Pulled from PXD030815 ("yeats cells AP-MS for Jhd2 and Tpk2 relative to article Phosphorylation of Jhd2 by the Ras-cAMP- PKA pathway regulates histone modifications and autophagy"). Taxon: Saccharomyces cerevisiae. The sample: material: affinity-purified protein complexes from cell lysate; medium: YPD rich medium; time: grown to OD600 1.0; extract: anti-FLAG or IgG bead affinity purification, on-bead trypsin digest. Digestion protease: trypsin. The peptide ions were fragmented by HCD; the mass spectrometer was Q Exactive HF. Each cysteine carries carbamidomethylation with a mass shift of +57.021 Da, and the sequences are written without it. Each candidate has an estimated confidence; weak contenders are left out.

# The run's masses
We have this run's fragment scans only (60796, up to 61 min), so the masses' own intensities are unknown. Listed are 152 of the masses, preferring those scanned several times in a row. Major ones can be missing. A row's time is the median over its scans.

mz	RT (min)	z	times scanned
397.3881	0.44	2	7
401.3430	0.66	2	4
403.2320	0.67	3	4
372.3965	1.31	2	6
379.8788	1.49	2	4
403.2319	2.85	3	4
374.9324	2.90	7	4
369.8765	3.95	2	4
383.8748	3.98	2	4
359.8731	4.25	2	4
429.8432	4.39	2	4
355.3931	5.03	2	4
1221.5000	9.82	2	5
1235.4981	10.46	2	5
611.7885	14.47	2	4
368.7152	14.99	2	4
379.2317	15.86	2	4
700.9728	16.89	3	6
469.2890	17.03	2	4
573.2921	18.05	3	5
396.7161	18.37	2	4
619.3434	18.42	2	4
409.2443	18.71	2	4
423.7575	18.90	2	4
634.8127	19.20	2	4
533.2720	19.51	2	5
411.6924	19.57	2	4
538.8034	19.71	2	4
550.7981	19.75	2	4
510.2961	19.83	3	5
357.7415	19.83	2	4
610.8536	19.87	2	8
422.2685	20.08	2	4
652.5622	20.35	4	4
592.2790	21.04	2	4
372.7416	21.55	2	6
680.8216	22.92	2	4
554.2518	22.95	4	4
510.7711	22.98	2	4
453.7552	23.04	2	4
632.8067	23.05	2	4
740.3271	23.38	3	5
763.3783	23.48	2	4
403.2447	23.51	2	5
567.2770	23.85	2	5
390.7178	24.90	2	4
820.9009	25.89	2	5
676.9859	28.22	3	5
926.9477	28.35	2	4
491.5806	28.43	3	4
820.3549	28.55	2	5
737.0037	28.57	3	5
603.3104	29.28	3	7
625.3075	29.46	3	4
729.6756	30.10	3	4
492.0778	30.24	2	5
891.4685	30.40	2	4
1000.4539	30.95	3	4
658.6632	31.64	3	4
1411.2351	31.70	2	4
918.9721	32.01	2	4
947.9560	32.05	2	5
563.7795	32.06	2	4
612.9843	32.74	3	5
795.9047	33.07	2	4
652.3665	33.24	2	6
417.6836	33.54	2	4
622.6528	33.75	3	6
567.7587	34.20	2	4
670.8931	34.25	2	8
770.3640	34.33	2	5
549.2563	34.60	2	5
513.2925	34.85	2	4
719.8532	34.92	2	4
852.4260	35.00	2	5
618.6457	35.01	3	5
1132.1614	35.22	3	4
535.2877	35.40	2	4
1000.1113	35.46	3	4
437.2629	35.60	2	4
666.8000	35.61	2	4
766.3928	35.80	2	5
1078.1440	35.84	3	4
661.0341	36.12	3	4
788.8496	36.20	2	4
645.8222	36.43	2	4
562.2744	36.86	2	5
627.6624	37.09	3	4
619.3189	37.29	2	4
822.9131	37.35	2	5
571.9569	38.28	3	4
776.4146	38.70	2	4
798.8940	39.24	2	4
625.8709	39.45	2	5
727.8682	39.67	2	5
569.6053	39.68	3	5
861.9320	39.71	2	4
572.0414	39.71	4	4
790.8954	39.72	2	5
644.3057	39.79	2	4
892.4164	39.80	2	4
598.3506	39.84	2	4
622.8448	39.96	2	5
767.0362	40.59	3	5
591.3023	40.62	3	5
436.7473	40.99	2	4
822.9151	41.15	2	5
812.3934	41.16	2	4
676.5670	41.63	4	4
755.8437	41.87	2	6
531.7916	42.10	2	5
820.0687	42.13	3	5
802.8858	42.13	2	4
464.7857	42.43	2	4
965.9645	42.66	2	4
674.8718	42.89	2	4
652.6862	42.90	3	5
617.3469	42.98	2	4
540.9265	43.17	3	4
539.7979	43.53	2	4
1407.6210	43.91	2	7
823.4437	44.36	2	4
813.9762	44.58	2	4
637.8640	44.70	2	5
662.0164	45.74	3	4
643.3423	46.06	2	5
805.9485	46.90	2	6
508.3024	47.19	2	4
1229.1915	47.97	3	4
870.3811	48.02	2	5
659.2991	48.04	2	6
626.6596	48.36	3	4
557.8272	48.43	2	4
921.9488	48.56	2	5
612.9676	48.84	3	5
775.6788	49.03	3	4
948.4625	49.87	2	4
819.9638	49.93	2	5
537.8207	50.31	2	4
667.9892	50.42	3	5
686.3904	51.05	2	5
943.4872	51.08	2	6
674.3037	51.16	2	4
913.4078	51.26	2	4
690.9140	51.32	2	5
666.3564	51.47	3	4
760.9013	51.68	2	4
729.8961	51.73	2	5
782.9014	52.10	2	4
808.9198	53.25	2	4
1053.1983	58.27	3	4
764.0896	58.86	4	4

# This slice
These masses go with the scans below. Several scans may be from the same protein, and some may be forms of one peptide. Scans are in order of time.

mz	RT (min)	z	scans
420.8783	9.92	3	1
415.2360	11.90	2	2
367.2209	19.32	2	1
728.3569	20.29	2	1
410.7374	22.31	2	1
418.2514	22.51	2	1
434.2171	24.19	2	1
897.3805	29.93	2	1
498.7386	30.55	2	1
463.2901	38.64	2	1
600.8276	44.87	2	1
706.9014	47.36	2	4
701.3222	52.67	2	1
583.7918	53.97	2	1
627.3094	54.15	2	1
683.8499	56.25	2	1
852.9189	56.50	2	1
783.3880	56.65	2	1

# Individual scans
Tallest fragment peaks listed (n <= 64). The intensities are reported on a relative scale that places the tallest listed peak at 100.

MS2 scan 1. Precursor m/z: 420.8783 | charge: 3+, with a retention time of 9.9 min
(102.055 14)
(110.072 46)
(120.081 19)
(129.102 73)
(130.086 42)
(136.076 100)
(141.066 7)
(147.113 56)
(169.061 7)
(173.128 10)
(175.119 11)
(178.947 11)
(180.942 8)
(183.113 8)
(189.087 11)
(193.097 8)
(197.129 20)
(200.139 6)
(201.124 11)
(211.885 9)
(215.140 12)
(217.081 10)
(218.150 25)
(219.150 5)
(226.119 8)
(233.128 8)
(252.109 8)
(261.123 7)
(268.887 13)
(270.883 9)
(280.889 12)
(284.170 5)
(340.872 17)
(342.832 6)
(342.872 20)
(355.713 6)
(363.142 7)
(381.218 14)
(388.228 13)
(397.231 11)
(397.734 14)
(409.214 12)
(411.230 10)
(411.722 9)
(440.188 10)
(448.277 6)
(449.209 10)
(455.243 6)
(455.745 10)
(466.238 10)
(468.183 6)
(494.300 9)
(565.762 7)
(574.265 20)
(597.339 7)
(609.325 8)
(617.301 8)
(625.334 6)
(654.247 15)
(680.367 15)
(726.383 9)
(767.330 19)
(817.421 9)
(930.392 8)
Match: LSENHADLYAK 99%
Source protein: Translation machinery-associated protein 22 (TMA22, P47089)
Fragment ions:
| m/z | ion |
|---|---|
| 147.113 | y1 +K |
| 218.150 | y2 +A |
| 381.218 | y3 +Y |
| 494.300 | y4 +L |
| 609.325 | y5 +D |
| 680.367 | y6 +A |
| 817.421 | y7 +H |
| 409.214 | y7++ |
| 466.238 | y8++ +N |
| 574.265 | y10++ +SE |
| 201.124 | b2 +LS |
| 767.330 | b7 |
| 129.102 | y1-H2O |
| 130.086 | y1-NH3 |
| 200.139 | y2-H2O |
| 565.762 | y10-NH3++ |
| 183.113 | b2-H2O |
| 173.128 | a2 |
| 189.087 | SE-CO internal |
| 217.081 | SE internal |
| 252.109 | NH internal |
| 468.183 | SENH internal |
| 102.055 | imm. E |
| 110.072 | imm. H |
| 136.076 | imm. Y |

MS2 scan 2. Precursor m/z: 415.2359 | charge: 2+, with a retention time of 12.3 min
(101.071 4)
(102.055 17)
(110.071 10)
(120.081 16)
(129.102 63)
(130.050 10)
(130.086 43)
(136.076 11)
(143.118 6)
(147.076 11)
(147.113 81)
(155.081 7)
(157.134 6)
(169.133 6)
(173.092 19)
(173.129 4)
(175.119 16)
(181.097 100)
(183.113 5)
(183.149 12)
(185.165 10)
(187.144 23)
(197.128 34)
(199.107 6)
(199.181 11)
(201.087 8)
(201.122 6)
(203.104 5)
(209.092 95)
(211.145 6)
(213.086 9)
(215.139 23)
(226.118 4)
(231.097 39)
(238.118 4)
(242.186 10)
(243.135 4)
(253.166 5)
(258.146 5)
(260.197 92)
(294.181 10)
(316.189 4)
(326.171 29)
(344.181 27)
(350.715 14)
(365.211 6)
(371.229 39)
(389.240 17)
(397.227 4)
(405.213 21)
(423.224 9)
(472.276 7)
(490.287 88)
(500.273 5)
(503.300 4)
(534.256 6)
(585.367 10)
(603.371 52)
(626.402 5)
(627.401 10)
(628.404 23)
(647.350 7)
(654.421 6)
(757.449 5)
Match: Q(deam)TLPEIK 99%
Source protein: Vacuolar protein sorting-associated protein 1 (VPS1, P21576)
Fragment ions:
| m/z | ion |
|---|---|
| 147.113 | y1 +K |
| 260.197 | y2 +I |
| 389.240 | y3 +E |
| 350.715 | y6++ +TLP |
| 231.097 | b2 +Q(deam)T |
| 344.181 | b3 +L |
| 129.102 | y1-H2O |
| 130.086 | y1-NH3 |
| 242.186 | y2-H2O |
| 371.229 | y3-H2O |
| 213.086 | b2-H2O |
| 326.171 | b3-H2O |
| 423.224 | b4-H2O |
| 102.055 | a1 |
| 203.104 | a2 |
| 316.189 | a3 |

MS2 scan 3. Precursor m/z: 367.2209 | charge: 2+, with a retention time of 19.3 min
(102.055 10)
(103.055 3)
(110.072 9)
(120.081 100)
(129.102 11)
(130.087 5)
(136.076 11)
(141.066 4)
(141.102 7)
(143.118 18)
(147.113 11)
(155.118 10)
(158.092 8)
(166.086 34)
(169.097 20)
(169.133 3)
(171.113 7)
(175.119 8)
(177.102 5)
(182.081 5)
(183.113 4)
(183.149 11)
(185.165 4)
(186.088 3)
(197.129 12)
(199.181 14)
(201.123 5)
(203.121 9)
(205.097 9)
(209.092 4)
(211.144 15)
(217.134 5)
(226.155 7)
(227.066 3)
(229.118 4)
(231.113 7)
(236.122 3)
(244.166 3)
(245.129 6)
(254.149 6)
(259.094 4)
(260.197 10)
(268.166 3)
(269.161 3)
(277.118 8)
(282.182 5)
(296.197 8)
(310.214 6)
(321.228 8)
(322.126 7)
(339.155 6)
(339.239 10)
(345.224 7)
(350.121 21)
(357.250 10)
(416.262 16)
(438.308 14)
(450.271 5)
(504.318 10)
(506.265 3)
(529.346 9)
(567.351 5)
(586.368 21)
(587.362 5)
Match: FGLAGIR 98%
Source protein: Histidinol-phosphate aminotransferase (HIS5, P07172)
Fragment ions:
| m/z | ion |
|---|---|
| 175.119 | y1 +R |
| 345.224 | y3 +GI |
| 416.262 | y4 +A |
| 529.346 | y5 +L |
| 586.368 | y6 +G |
| 205.097 | b2 +FG |
| 158.092 | y1-NH3 |
| 177.102 | a2 |
| 120.081 | imm. F |

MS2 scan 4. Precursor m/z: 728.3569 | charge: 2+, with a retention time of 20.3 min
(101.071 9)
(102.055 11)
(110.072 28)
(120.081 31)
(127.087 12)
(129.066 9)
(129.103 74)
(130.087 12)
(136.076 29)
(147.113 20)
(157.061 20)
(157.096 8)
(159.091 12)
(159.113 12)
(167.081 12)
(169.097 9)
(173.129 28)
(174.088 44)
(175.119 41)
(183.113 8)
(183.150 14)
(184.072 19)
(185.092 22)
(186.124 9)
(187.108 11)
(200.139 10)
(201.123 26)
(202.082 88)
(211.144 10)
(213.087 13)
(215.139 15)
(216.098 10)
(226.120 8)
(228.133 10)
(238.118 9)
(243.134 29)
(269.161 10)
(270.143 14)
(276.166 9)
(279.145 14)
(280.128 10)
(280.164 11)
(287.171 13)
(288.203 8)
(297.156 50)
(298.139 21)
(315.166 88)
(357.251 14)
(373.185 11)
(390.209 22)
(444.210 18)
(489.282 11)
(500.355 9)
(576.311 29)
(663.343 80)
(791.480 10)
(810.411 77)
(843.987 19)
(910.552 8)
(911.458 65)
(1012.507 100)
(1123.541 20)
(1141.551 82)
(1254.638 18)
Match: NSLETTFSSVNTR 99%
Source protein: Serine/arginine (SR)-type shuttling mRNA binding protein NPL3 (NPL3, Q01560)
Fragment ions:
| m/z | ion |
|---|---|
| 175.119 | y1 +R |
| 276.166 | y2 +T |
| 390.209 | y3 +N |
| 489.282 | y4 +V |
| 576.311 | y5 +S |
| 663.343 | y6 +S |
| 810.411 | y7 +F |
| 911.458 | y8 +T |
| 1012.507 | y9 +T |
| 1141.551 | y10 +E |
| 1254.638 | y11 +L |
| 202.082 | b2 +NS |
| 315.166 | b3 +L |
| 444.210 | b4 +E |
| 373.185 | y3-NH3 |
| 1123.541 | y10-H2O |
| 184.072 | b2-H2O |
| 297.156 | b3-H2O |
| 298.139 | b3-NH3 |
| 174.088 | a2 |
| 287.171 | a3 |
| 159.113 | SV-CO internal |
| 169.097 | SV-H2O internal |
| 173.129 | SL-CO internal |
| 183.113 | SL-H2O internal |
| 187.108 | SV internal |
| 201.123 | SL internal |
| 215.139 | LE-CO internal |
| 216.098 | NT internal |
| 243.134 | LE internal |
| 102.055 | imm. E |
| 120.081 | imm. F |

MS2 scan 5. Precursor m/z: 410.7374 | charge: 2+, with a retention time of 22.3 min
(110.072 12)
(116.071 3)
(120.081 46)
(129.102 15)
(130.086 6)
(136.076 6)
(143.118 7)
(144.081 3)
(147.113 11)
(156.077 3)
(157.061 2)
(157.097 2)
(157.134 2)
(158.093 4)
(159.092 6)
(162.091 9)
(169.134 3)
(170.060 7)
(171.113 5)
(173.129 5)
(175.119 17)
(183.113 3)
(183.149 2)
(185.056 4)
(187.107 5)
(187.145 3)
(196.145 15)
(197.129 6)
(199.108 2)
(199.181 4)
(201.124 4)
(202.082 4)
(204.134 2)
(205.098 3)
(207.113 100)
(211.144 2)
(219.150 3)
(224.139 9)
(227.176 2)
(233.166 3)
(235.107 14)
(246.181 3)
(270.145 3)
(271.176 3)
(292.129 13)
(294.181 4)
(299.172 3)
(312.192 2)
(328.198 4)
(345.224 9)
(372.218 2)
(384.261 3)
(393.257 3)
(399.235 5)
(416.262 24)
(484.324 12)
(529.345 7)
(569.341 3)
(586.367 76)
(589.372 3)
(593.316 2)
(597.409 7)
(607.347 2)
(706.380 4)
Compared with scan 3, the neutral mass is about 87.03 Da heavier. Shared peaks include that scan's y1, y3, y4, y5 and y6. Shifted by that mass: that scan's b2 to 292.129 (b3 here).
Match: SFGLAGIR 99%
Source protein: Histidinol-phosphate aminotransferase (HIS5, P07172)
Fragment ions:
| m/z | ion |
|---|---|
| 175.119 | y1 +R |
| 345.224 | y3 +GI |
| 416.262 | y4 +A |
| 529.345 | y5 +L |
| 586.367 | y6 +G |
| 235.107 | b2 +SF |
| 292.129 | b3 +G |
| 158.093 | y1-NH3 |
| 271.176 | y2-NH3 |
| 328.198 | y3-NH3 |
| 399.235 | y4-NH3 |
| 569.341 | y6-NH3 |
| 207.113 | a2 |
| 143.118 | GL-CO internal |
| 171.113 | GL internal |
| 205.098 | FG internal |
| 299.172 | GLAG internal |
| 120.081 | imm. F |

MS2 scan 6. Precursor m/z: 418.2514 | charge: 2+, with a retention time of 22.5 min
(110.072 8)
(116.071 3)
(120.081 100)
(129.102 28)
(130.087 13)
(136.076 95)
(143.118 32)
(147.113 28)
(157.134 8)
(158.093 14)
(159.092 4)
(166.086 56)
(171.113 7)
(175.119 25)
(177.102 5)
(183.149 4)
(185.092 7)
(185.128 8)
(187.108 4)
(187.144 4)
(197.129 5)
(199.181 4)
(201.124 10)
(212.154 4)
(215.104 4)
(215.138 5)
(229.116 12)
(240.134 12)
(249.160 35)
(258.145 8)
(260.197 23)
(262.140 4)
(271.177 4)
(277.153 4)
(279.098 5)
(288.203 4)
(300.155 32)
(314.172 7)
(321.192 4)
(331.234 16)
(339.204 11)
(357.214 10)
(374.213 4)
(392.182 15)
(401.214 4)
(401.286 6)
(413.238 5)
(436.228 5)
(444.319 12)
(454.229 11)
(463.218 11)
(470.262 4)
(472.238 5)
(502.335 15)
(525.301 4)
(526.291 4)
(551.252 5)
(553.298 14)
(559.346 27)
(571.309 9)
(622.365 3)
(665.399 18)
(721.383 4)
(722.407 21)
Match: YLDALLK 90%
Source protein: YAP1-binding protein 2 (YBP2, P53169)
Fragment ions:
| m/z | ion |
|---|---|
| 147.113 | y1 +K |
| 260.197 | y2 +L |
| 444.319 | y4 +AL |
| 559.346 | y5 +D |
| 277.153 | b2 +YL |
| 392.182 | b3 +D |
| 463.218 | b4 +A |
| 129.102 | y1-H2O |
| 130.087 | y1-NH3 |
| 249.160 | a2 |
| 300.155 | LDA internal |
| 413.238 | LDAL internal |
| 136.076 | imm. Y |

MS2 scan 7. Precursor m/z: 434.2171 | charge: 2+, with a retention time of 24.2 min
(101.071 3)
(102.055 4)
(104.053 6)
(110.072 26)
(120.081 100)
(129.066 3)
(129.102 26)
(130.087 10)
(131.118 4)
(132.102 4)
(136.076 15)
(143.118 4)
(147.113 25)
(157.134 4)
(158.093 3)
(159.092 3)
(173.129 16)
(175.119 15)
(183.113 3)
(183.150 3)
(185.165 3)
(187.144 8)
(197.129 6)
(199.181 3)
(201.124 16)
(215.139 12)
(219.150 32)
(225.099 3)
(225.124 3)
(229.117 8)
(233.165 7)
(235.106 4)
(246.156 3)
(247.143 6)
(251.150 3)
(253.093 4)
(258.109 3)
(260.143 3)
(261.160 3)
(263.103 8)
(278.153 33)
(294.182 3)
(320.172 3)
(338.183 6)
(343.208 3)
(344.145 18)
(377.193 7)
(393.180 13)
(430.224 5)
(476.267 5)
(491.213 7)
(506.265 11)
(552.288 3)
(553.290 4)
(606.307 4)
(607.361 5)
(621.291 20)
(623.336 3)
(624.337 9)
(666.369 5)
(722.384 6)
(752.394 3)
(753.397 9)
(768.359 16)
Match: VFDIDMK 99%
Source protein: Translation machinery-associated protein 22 (TMA22, P47089)
Fragment ions:
| m/z | ion |
|---|---|
| 147.113 | y1 +K |
| 278.153 | y2 +M |
| 393.180 | y3 +D |
| 506.265 | y4 +I |
| 621.291 | y5 +D |
| 768.359 | y6 +F |
| 247.143 | b2 +VF |
| 129.102 | y1-H2O |
| 130.087 | y1-NH3 |
| 260.143 | y2-H2O |
| 219.150 | a2 |
| 201.124 | DI-CO internal |
| 229.117 | DI internal |
| 235.106 | FD-CO internal |
| 263.103 | FD internal |
| 344.145 | DID internal |
| 491.213 | FDID internal |
| 104.053 | imm. M |
| 120.081 | imm. F |

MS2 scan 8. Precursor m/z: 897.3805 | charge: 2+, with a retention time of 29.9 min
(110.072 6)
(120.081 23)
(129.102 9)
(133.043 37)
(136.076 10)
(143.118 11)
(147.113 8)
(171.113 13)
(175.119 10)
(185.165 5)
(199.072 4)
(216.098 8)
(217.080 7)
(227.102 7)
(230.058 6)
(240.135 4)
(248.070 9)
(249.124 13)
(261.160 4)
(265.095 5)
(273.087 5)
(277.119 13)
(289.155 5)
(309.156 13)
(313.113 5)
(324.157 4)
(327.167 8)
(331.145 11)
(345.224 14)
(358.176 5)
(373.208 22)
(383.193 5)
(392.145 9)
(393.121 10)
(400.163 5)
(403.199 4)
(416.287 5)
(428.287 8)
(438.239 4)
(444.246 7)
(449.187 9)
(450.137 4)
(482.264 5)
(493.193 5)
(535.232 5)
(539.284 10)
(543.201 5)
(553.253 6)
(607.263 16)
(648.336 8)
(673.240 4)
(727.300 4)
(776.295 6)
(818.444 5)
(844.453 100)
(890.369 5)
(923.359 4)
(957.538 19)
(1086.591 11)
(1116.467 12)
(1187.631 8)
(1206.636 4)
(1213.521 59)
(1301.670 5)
Match: GICSYPPEYCEFSGK 99%
Source protein: Translation machinery-associated protein 22 (TMA22, P47089)
Fragment ions:
| m/z | ion |
|---|---|
| 147.113 | y1 +K |
| 438.239 | y4 +FSG |
| 890.369 | y7 +YCE |
| 1116.467 | y9 +PE |
| 1213.521 | y10 +P |
| 607.263 | y10++ |
| 171.113 | b2 +GI |
| 331.145 | b3 +C |
| 129.102 | y1-H2O |
| 400.163 | b4-H2O |
| 143.118 | a2 |
| 324.157 | PPE internal |
| 358.176 | YPP internal |
| 776.295 | PPEYCE internal |
| 120.081 | imm. F |
| 133.043 | imm. C(cam) |
| 136.076 | imm. Y |

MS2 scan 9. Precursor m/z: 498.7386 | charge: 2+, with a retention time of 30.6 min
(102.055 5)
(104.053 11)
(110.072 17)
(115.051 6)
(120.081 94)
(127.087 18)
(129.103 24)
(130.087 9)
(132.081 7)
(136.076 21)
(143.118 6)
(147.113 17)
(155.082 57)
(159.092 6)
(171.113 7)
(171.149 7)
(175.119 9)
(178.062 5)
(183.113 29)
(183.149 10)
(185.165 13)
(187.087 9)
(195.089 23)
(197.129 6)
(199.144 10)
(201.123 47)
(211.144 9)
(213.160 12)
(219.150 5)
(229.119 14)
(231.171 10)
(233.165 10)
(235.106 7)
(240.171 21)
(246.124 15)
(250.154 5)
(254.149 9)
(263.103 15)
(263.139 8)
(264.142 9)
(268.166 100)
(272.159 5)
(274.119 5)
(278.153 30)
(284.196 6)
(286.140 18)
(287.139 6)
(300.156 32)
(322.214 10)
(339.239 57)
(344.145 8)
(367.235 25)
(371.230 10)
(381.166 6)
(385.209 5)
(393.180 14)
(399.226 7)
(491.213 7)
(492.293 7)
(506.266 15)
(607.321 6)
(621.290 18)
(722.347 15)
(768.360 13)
Compared with scan 7, this peptide measures about 129.04 Da heavier. The peaks in common include that scan's y1, y2, y3, y4, y5 and y6.
Match: EVFDIDMK 99%
Source protein: Translation machinery-associated protein 22 (TMA22, P47089)
Fragment ions:
| m/z | ion |
|---|---|
| 147.113 | y1 +K |
| 278.153 | y2 +M |
| 393.180 | y3 +D |
| 506.266 | y4 +I |
| 621.290 | y5 +D |
| 768.360 | y6 +F |
| 229.119 | b2 +EV |
| 491.213 | b4 +FD |
| 129.103 | y1-H2O |
| 130.087 | y1-NH3 |
| 102.055 | a1 |
| 201.123 | a2 |
| 344.145 | DID internal |
| 104.053 | imm. M |
| 120.081 | imm. F |

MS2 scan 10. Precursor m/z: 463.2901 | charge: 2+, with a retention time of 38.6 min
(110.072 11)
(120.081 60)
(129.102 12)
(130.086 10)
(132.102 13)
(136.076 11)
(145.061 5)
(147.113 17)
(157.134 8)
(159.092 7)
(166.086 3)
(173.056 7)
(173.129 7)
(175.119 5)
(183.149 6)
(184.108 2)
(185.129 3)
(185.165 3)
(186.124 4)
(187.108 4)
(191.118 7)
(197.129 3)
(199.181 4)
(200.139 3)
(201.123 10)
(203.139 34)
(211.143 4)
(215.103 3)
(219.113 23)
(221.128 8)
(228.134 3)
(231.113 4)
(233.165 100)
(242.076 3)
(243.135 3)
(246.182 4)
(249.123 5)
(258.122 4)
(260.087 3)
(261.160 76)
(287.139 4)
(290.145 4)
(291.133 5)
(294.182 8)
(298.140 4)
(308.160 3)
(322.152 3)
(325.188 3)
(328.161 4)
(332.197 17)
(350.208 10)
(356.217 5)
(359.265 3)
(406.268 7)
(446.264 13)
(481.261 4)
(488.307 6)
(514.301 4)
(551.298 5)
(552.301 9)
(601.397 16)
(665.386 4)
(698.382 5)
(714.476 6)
Match: NPLLELVK 90%
Source protein: DNA polymerase epsilon catalytic subunit A (POL2, P21951)
Fragment ions:
| m/z | ion |
|---|---|
| 147.113 | y1 +K |
| 246.182 | y2 +V |
| 359.265 | y3 +L |
| 488.307 | y4 +E |
| 601.397 | y5 +L |
| 714.476 | y6 +L |
| 406.268 | y7++ +P |
| 325.188 | b3 +NPL |
| 129.102 | y1-H2O |
| 130.086 | y1-NH3 |
| 308.160 | b3-NH3 |
| 184.108 | a2 |

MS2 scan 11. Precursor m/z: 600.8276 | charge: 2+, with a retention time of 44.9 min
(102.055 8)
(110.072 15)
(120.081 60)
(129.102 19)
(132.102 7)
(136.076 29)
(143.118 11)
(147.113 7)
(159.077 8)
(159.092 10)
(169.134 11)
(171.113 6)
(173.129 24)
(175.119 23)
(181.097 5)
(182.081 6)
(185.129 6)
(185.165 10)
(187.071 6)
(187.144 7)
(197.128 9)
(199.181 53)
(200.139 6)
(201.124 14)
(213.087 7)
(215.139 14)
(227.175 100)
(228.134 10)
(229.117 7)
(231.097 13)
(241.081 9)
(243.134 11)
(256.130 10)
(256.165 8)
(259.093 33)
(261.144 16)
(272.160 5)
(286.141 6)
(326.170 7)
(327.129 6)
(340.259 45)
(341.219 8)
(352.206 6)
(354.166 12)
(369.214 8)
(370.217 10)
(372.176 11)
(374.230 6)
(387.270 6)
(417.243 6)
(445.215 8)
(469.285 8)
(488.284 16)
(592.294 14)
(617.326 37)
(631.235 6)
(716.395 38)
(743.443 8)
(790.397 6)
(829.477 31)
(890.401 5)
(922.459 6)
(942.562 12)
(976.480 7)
Match: EEILVEALER 99%
Source protein: Serine/arginine (SR)-type shuttling mRNA binding protein NPL3 (NPL3, Q01560)
Fragment ions:
| m/z | ion |
|---|---|
| 175.119 | y1 +R |
| 417.243 | y3 +LE |
| 488.284 | y4 +A |
| 617.326 | y5 +E |
| 716.395 | y6 +V |
| 829.477 | y7 +L |
| 942.562 | y8 +I |
| 259.093 | b2 +EE |
| 372.176 | b3 +I |
| 241.081 | b2-H2O |
| 354.166 | b3-H2O |
| 102.055 | a1 |
| 231.097 | a2 |

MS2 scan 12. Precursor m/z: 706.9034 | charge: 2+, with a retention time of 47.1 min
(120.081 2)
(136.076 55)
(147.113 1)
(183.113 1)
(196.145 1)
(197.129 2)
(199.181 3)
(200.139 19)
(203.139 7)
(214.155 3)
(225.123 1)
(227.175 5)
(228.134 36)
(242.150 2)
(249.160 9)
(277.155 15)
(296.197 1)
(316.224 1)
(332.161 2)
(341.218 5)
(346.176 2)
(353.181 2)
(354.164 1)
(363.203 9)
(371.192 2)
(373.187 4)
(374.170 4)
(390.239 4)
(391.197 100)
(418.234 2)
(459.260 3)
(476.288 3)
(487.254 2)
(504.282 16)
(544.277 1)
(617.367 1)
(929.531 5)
Match: QIEIPEGVTVSIK 70%; alternatively anything else 30%
Source protein: Large ribosomal subunit protein uL6B (RPL9B, P51401), if the peptide is right
Fragment ions:
| m/z | ion |
|---|---|
| 147.113 | y1 +K |
| 929.531 | y9 |
| 242.150 | b2 +QI |
| 371.192 | b3 +E |
| 225.123 | b2-NH3 |
| 353.181 | b3-H2O |
| 354.164 | b3-NH3 |
| 214.155 | a2 |

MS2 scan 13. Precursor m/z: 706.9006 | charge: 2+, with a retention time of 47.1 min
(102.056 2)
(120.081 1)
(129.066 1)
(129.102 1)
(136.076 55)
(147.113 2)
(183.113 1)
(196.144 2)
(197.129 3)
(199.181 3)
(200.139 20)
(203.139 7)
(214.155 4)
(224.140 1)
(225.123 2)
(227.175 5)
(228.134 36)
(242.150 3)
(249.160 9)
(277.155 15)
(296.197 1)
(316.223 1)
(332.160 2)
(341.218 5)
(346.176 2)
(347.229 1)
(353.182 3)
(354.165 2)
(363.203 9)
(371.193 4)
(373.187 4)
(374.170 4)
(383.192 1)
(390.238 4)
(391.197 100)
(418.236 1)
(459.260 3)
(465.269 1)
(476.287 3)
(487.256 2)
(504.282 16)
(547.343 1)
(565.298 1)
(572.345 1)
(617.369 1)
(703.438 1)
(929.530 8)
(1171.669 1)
Match: QIEIPEGVTVSIK 90%
Source protein: Large ribosomal subunit protein uL6B (RPL9B, P51401)
Fragment ions:
| m/z | ion |
|---|---|
| 147.113 | y1 +K |
| 347.229 | y3 +SI |
| 547.343 | y5 +TV |
| 703.438 | y7 +GV |
| 929.530 | y9 +PE |
| 465.269 | y9++ |
| 242.150 | b2 +QI |
| 371.193 | b3 +E |
| 129.102 | y1-H2O |
| 224.140 | b2-H2O |
| 225.123 | b2-NH3 |
| 353.182 | b3-H2O |
| 354.165 | b3-NH3 |
| 214.155 | a2 |
| 102.056 | imm. E |

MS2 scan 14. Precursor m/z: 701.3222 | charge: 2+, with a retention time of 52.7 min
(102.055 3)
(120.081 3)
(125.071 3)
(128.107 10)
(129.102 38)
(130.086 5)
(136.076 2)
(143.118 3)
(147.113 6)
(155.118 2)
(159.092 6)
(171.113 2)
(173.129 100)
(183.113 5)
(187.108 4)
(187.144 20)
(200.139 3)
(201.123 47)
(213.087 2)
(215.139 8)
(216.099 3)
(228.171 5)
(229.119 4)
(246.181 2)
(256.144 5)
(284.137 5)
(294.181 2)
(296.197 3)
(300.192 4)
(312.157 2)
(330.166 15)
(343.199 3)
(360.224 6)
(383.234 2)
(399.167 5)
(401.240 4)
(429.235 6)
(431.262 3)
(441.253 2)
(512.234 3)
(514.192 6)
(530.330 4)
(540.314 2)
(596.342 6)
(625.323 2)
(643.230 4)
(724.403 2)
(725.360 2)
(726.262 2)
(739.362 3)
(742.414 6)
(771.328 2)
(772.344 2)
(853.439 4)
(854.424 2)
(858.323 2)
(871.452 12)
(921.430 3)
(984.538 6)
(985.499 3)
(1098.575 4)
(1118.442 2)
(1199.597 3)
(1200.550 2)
Match: no confident match

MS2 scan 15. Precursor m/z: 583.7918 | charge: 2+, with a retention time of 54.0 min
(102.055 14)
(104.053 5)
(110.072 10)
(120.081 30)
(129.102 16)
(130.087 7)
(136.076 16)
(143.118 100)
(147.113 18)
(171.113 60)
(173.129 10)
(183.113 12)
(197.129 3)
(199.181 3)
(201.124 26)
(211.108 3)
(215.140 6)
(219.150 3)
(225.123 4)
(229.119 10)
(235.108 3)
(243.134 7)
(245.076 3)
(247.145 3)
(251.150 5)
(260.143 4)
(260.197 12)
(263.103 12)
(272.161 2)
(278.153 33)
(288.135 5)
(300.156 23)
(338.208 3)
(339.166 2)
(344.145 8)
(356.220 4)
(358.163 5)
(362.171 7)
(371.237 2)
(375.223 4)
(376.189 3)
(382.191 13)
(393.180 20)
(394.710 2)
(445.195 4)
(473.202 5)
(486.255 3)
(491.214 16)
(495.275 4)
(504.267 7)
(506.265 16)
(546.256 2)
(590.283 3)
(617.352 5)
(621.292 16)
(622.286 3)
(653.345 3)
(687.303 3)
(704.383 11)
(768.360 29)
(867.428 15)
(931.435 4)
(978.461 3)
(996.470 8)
Relative to scan 9, this peptide measures about 170.11 Da heavier. The peaks in common include that scan's y1, y2, y3, y4, y5 and y6.
Match: GLEVFDIDMK 99%
Source protein: Translation machinery-associated protein 22 (TMA22, P47089)
Fragment ions:
| m/z | ion |
|---|---|
| 147.113 | y1 +K |
| 278.153 | y2 +M |
| 393.180 | y3 +D |
| 506.265 | y4 +I |
| 621.292 | y5 +D |
| 768.360 | y6 +F |
| 867.428 | y7 +V |
| 996.470 | y8 +E |
| 171.113 | b2 +GL |
| 300.156 | b3 +E |
| 129.102 | y1-H2O |
| 130.087 | y1-NH3 |
| 260.143 | y2-H2O |
| 978.461 | y8-H2O |
| 143.118 | a2 |
| 272.161 | a3 |
| 201.124 | EV-CO internal |
| 211.108 | EV-H2O internal |
| 215.140 | LE-CO internal |
| 219.150 | VF-CO internal |
| 225.123 | LE-H2O internal |
| 229.119 | EV internal |
| 235.108 | FD-CO internal |
| 243.134 | LE internal |
| 247.145 | VF internal |
| 263.103 | FD internal |
| 344.145 | DID internal |
| 362.171 | VFD internal |
| 376.189 | EVF internal |
| 491.214 | EVFD internal |
| 102.055 | imm. E |
| 104.053 | imm. M |
| 120.081 | imm. F |

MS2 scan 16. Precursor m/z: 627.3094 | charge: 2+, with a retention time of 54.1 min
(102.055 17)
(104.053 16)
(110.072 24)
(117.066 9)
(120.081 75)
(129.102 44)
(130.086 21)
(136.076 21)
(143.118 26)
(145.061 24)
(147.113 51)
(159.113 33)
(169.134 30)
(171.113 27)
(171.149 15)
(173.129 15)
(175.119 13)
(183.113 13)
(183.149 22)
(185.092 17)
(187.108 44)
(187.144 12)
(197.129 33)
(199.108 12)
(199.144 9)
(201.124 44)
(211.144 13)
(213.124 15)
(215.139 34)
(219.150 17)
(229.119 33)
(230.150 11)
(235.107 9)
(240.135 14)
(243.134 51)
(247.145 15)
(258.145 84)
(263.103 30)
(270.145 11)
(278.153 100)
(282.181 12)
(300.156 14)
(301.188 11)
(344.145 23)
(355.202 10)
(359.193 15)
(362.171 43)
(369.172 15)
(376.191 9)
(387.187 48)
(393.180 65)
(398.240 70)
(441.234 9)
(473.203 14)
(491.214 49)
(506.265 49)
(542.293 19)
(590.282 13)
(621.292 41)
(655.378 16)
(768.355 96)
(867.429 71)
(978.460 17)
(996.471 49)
Relative to scan 15, the neutral mass is about 87.04 Da heavier. Recurring here: scan 15's y1, y2, y3, y4, y5, y6, y7 and y8. Shifted by that mass: scan 15's b2 to 258.145 (b3 here), b3 to 387.187 (b4 here).
Match: SGLEVFDIDMK 99%
Source protein: Translation machinery-associated protein 22 (TMA22, P47089)
Fragment ions:
| m/z | ion |
|---|---|
| 147.113 | y1 +K |
| 278.153 | y2 +M |
| 393.180 | y3 +D |
| 506.265 | y4 +I |
| 621.292 | y5 +D |
| 768.355 | y6 +F |
| 867.429 | y7 +V |
| 996.471 | y8 +E |
| 145.061 | b2 +SG |
| 258.145 | b3 +L |
| 387.187 | b4 +E |
| 129.102 | y1-H2O |
| 130.086 | y1-NH3 |
| 978.460 | y8-H2O |
| 240.135 | b3-H2O |
| 117.066 | a2 |
| 230.150 | a3 |
| 359.193 | a4 |
| 143.118 | GL-CO internal |
| 171.113 | GL internal |
| 201.124 | EV-CO internal |
| 215.139 | LE-CO internal |
| 219.150 | VF-CO internal |
| 229.119 | EV internal |
| 235.107 | FD-CO internal |
| 243.134 | LE internal |
| 247.145 | VF internal |
| 263.103 | FD internal |
| 300.156 | GLE internal |
| 344.145 | DID internal |
| 362.171 | VFD internal |
| 491.214 | EVFD internal |
| 102.055 | imm. E |
| 104.053 | imm. M |
| 120.081 | imm. F |

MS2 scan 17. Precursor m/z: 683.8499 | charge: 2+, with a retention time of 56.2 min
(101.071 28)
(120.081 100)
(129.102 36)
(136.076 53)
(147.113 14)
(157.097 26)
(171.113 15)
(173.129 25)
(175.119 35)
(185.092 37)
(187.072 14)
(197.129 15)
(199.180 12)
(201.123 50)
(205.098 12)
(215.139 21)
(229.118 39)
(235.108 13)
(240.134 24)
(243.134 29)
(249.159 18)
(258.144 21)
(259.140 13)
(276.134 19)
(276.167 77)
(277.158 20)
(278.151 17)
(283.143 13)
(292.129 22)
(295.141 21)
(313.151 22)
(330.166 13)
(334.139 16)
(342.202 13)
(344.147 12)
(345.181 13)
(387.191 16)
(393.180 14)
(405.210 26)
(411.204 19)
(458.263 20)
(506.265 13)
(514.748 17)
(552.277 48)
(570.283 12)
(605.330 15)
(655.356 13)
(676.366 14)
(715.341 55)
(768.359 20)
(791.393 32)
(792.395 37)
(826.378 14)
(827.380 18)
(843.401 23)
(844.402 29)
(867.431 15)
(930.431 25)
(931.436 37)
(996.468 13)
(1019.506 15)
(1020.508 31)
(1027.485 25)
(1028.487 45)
Relative to scan 16, the neutral mass is about 113.08 Da heavier. Shared peaks include scan 16's y1, y2, y3, y4, y6, y7 and y8. Shifted by that mass: scan 16's b2 to 258.144 (b3 here).
Match: ISGLEVFDIDMK 99%
Source protein: Translation machinery-associated protein 22 (TMA22, P47089)
Fragment ions:
| m/z | ion |
|---|---|
| 147.113 | y1 +K |
| 278.151 | y2 +M |
| 393.180 | y3 +D |
| 506.265 | y4 +I |
| 768.359 | y6 +FD |
| 867.431 | y7 +V |
| 996.468 | y8 +E |
| 201.123 | b2 +IS |
| 258.144 | b3 +G |
| 129.102 | y1-H2O |
| 240.134 | b3-H2O |
| 173.129 | a2 |
| 342.202 | LEV internal |
| 344.147 | DID internal |
| 120.081 | imm. F |

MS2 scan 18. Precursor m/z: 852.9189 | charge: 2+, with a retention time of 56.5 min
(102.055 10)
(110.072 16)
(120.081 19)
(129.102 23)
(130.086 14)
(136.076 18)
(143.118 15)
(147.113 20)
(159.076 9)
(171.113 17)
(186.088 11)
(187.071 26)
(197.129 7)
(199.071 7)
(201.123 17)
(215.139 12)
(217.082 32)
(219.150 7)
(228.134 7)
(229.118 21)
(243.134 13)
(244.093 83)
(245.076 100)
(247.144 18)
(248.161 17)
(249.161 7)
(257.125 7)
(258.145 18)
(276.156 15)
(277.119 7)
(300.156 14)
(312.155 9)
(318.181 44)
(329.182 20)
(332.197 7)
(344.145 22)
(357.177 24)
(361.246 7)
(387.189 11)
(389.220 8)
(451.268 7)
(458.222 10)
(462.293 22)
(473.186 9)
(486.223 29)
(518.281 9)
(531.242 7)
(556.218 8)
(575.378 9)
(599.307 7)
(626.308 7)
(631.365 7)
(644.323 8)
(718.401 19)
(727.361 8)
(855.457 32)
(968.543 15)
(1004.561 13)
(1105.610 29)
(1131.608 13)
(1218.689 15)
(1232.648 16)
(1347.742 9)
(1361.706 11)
Match: DEVETYIHSLLEEK 99%
Source protein: Translation machinery-associated protein 22 (TMA22, P47089)
Fragment ions:
| m/z | ion |
|---|---|
| 147.113 | y1 +K |
| 276.156 | y2 +E |
| 518.281 | y4 +LE |
| 631.365 | y5 +L |
| 718.401 | y6 +S |
| 855.457 | y7 +H |
| 968.543 | y8 +I |
| 1131.608 | y9 +Y |
| 1232.648 | y10 +T |
| 1361.706 | y11 +E |
| 245.076 | b2 +DE |
| 344.145 | b3 +V |
| 473.186 | b4 +E |
| 129.102 | y1-H2O |
| 130.086 | y1-NH3 |
| 258.145 | y2-H2O |
| 387.189 | y3-H2O |
| 556.218 | b5-H2O |
| 217.082 | a2 |
| 451.268 | IHSL internal |
| 102.055 | imm. E |
| 110.072 | imm. H |
| 136.076 | imm. Y |

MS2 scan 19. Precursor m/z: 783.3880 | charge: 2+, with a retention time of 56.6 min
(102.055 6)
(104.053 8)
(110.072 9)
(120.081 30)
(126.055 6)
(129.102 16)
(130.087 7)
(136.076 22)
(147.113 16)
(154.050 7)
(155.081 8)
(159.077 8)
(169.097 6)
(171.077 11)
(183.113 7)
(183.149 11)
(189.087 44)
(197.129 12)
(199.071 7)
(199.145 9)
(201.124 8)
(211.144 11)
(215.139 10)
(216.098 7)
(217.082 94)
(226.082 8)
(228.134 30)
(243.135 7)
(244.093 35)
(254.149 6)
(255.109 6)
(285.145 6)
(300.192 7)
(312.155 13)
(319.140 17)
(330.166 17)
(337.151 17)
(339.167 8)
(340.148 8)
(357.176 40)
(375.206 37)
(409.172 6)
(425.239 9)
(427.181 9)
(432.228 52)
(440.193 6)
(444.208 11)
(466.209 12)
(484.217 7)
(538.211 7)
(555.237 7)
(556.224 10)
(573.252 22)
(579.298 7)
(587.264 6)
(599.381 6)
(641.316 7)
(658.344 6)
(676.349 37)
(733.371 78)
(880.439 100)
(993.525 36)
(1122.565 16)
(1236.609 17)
Match: SELNEIFGPFGPMK 99%
Source protein: Serine/arginine (SR)-type shuttling mRNA binding protein NPL3 (NPL3, Q01560)
Fragment ions:
| m/z | ion |
|---|---|
| 147.113 | y1 +K |
| 375.206 | y3 +PM |
| 432.228 | y4 +G |
| 579.298 | y5 +F |
| 676.349 | y6 +P |
| 733.371 | y7 +G |
| 880.439 | y8 +F |
| 993.525 | y9 +I |
| 1122.565 | y10 +E |
| 1236.609 | y11 +N |
| 217.082 | b2 +SE |
| 330.166 | b3 +L |
| 444.208 | b4 +N |
| 573.252 | b5 +E |
| 129.102 | y1-H2O |
| 130.087 | y1-NH3 |
| 199.071 | b2-H2O |
| 312.155 | b3-H2O |
| 427.181 | b4-NH3 |
| 555.237 | b5-H2O |
| 556.224 | b5-NH3 |
| 189.087 | a2 |
| 155.081 | GP internal |
| 215.139 | EL-CO internal |
| 216.098 | NE-CO internal |
| 226.082 | NE-H2O internal |
| 228.134 | LN internal |
| 243.135 | EL internal |
| 244.093 | NE internal |
| 339.167 | ELN-H2O internal |
| 357.176 | ELN internal |
| 102.055 | imm. E |
| 104.053 | imm. M |
| 120.081 | imm. F |

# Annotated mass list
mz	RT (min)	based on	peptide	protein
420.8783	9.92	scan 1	LSENHADLYAK	TMA22
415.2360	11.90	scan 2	Q(deam)TLPEIK	VPS1
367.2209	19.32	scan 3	FGLAGIR	HIS5
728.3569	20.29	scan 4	NSLETTFSSVNTR	NPL3
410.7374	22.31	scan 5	SFGLAGIR	HIS5
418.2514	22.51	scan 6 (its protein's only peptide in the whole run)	YLDALLK	YBP2 (rests on one peptide)
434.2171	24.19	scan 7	VFDIDMK	TMA22
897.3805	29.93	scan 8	GICSYPPEYCEFSGK	TMA22
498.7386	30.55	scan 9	EVFDIDMK	TMA22
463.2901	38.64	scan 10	NPLLELVK	POL2
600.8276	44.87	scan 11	EEILVEALER	NPL3
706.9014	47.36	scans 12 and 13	QIEIPEGVTVSIK	RPL9B
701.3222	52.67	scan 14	unassigned	-
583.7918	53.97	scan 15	GLEVFDIDMK	TMA22
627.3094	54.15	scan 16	SGLEVFDIDMK	TMA22
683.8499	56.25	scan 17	ISGLEVFDIDMK	TMA22
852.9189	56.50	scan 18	DEVETYIHSLLEEK	TMA22
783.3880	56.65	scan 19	SELNEIFGPFGPMK	NPL3

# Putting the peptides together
- Scans 1, 7, 8, 9, 15, 16, 17 and 18: 8 peptides of Translation machinery-associated protein 22 (TMA22, P47089). These scans cover residues 9-23, 31-41, 115-126 and 160-173 of its 198 residues.
- Scans 3 and 5: 2 peptides of Histidinol-phosphate aminotransferase (HIS5, P07172). These scans cover residues 231-238 of its 385 residues.
- Scans 4, 11 and 19: 3 peptides of Serine/arginine (SR)-type shuttling mRNA binding protein NPL3 (NPL3, Q01560). These scans cover residues 139-152, 223-235 and 248-257 of its 414 residues.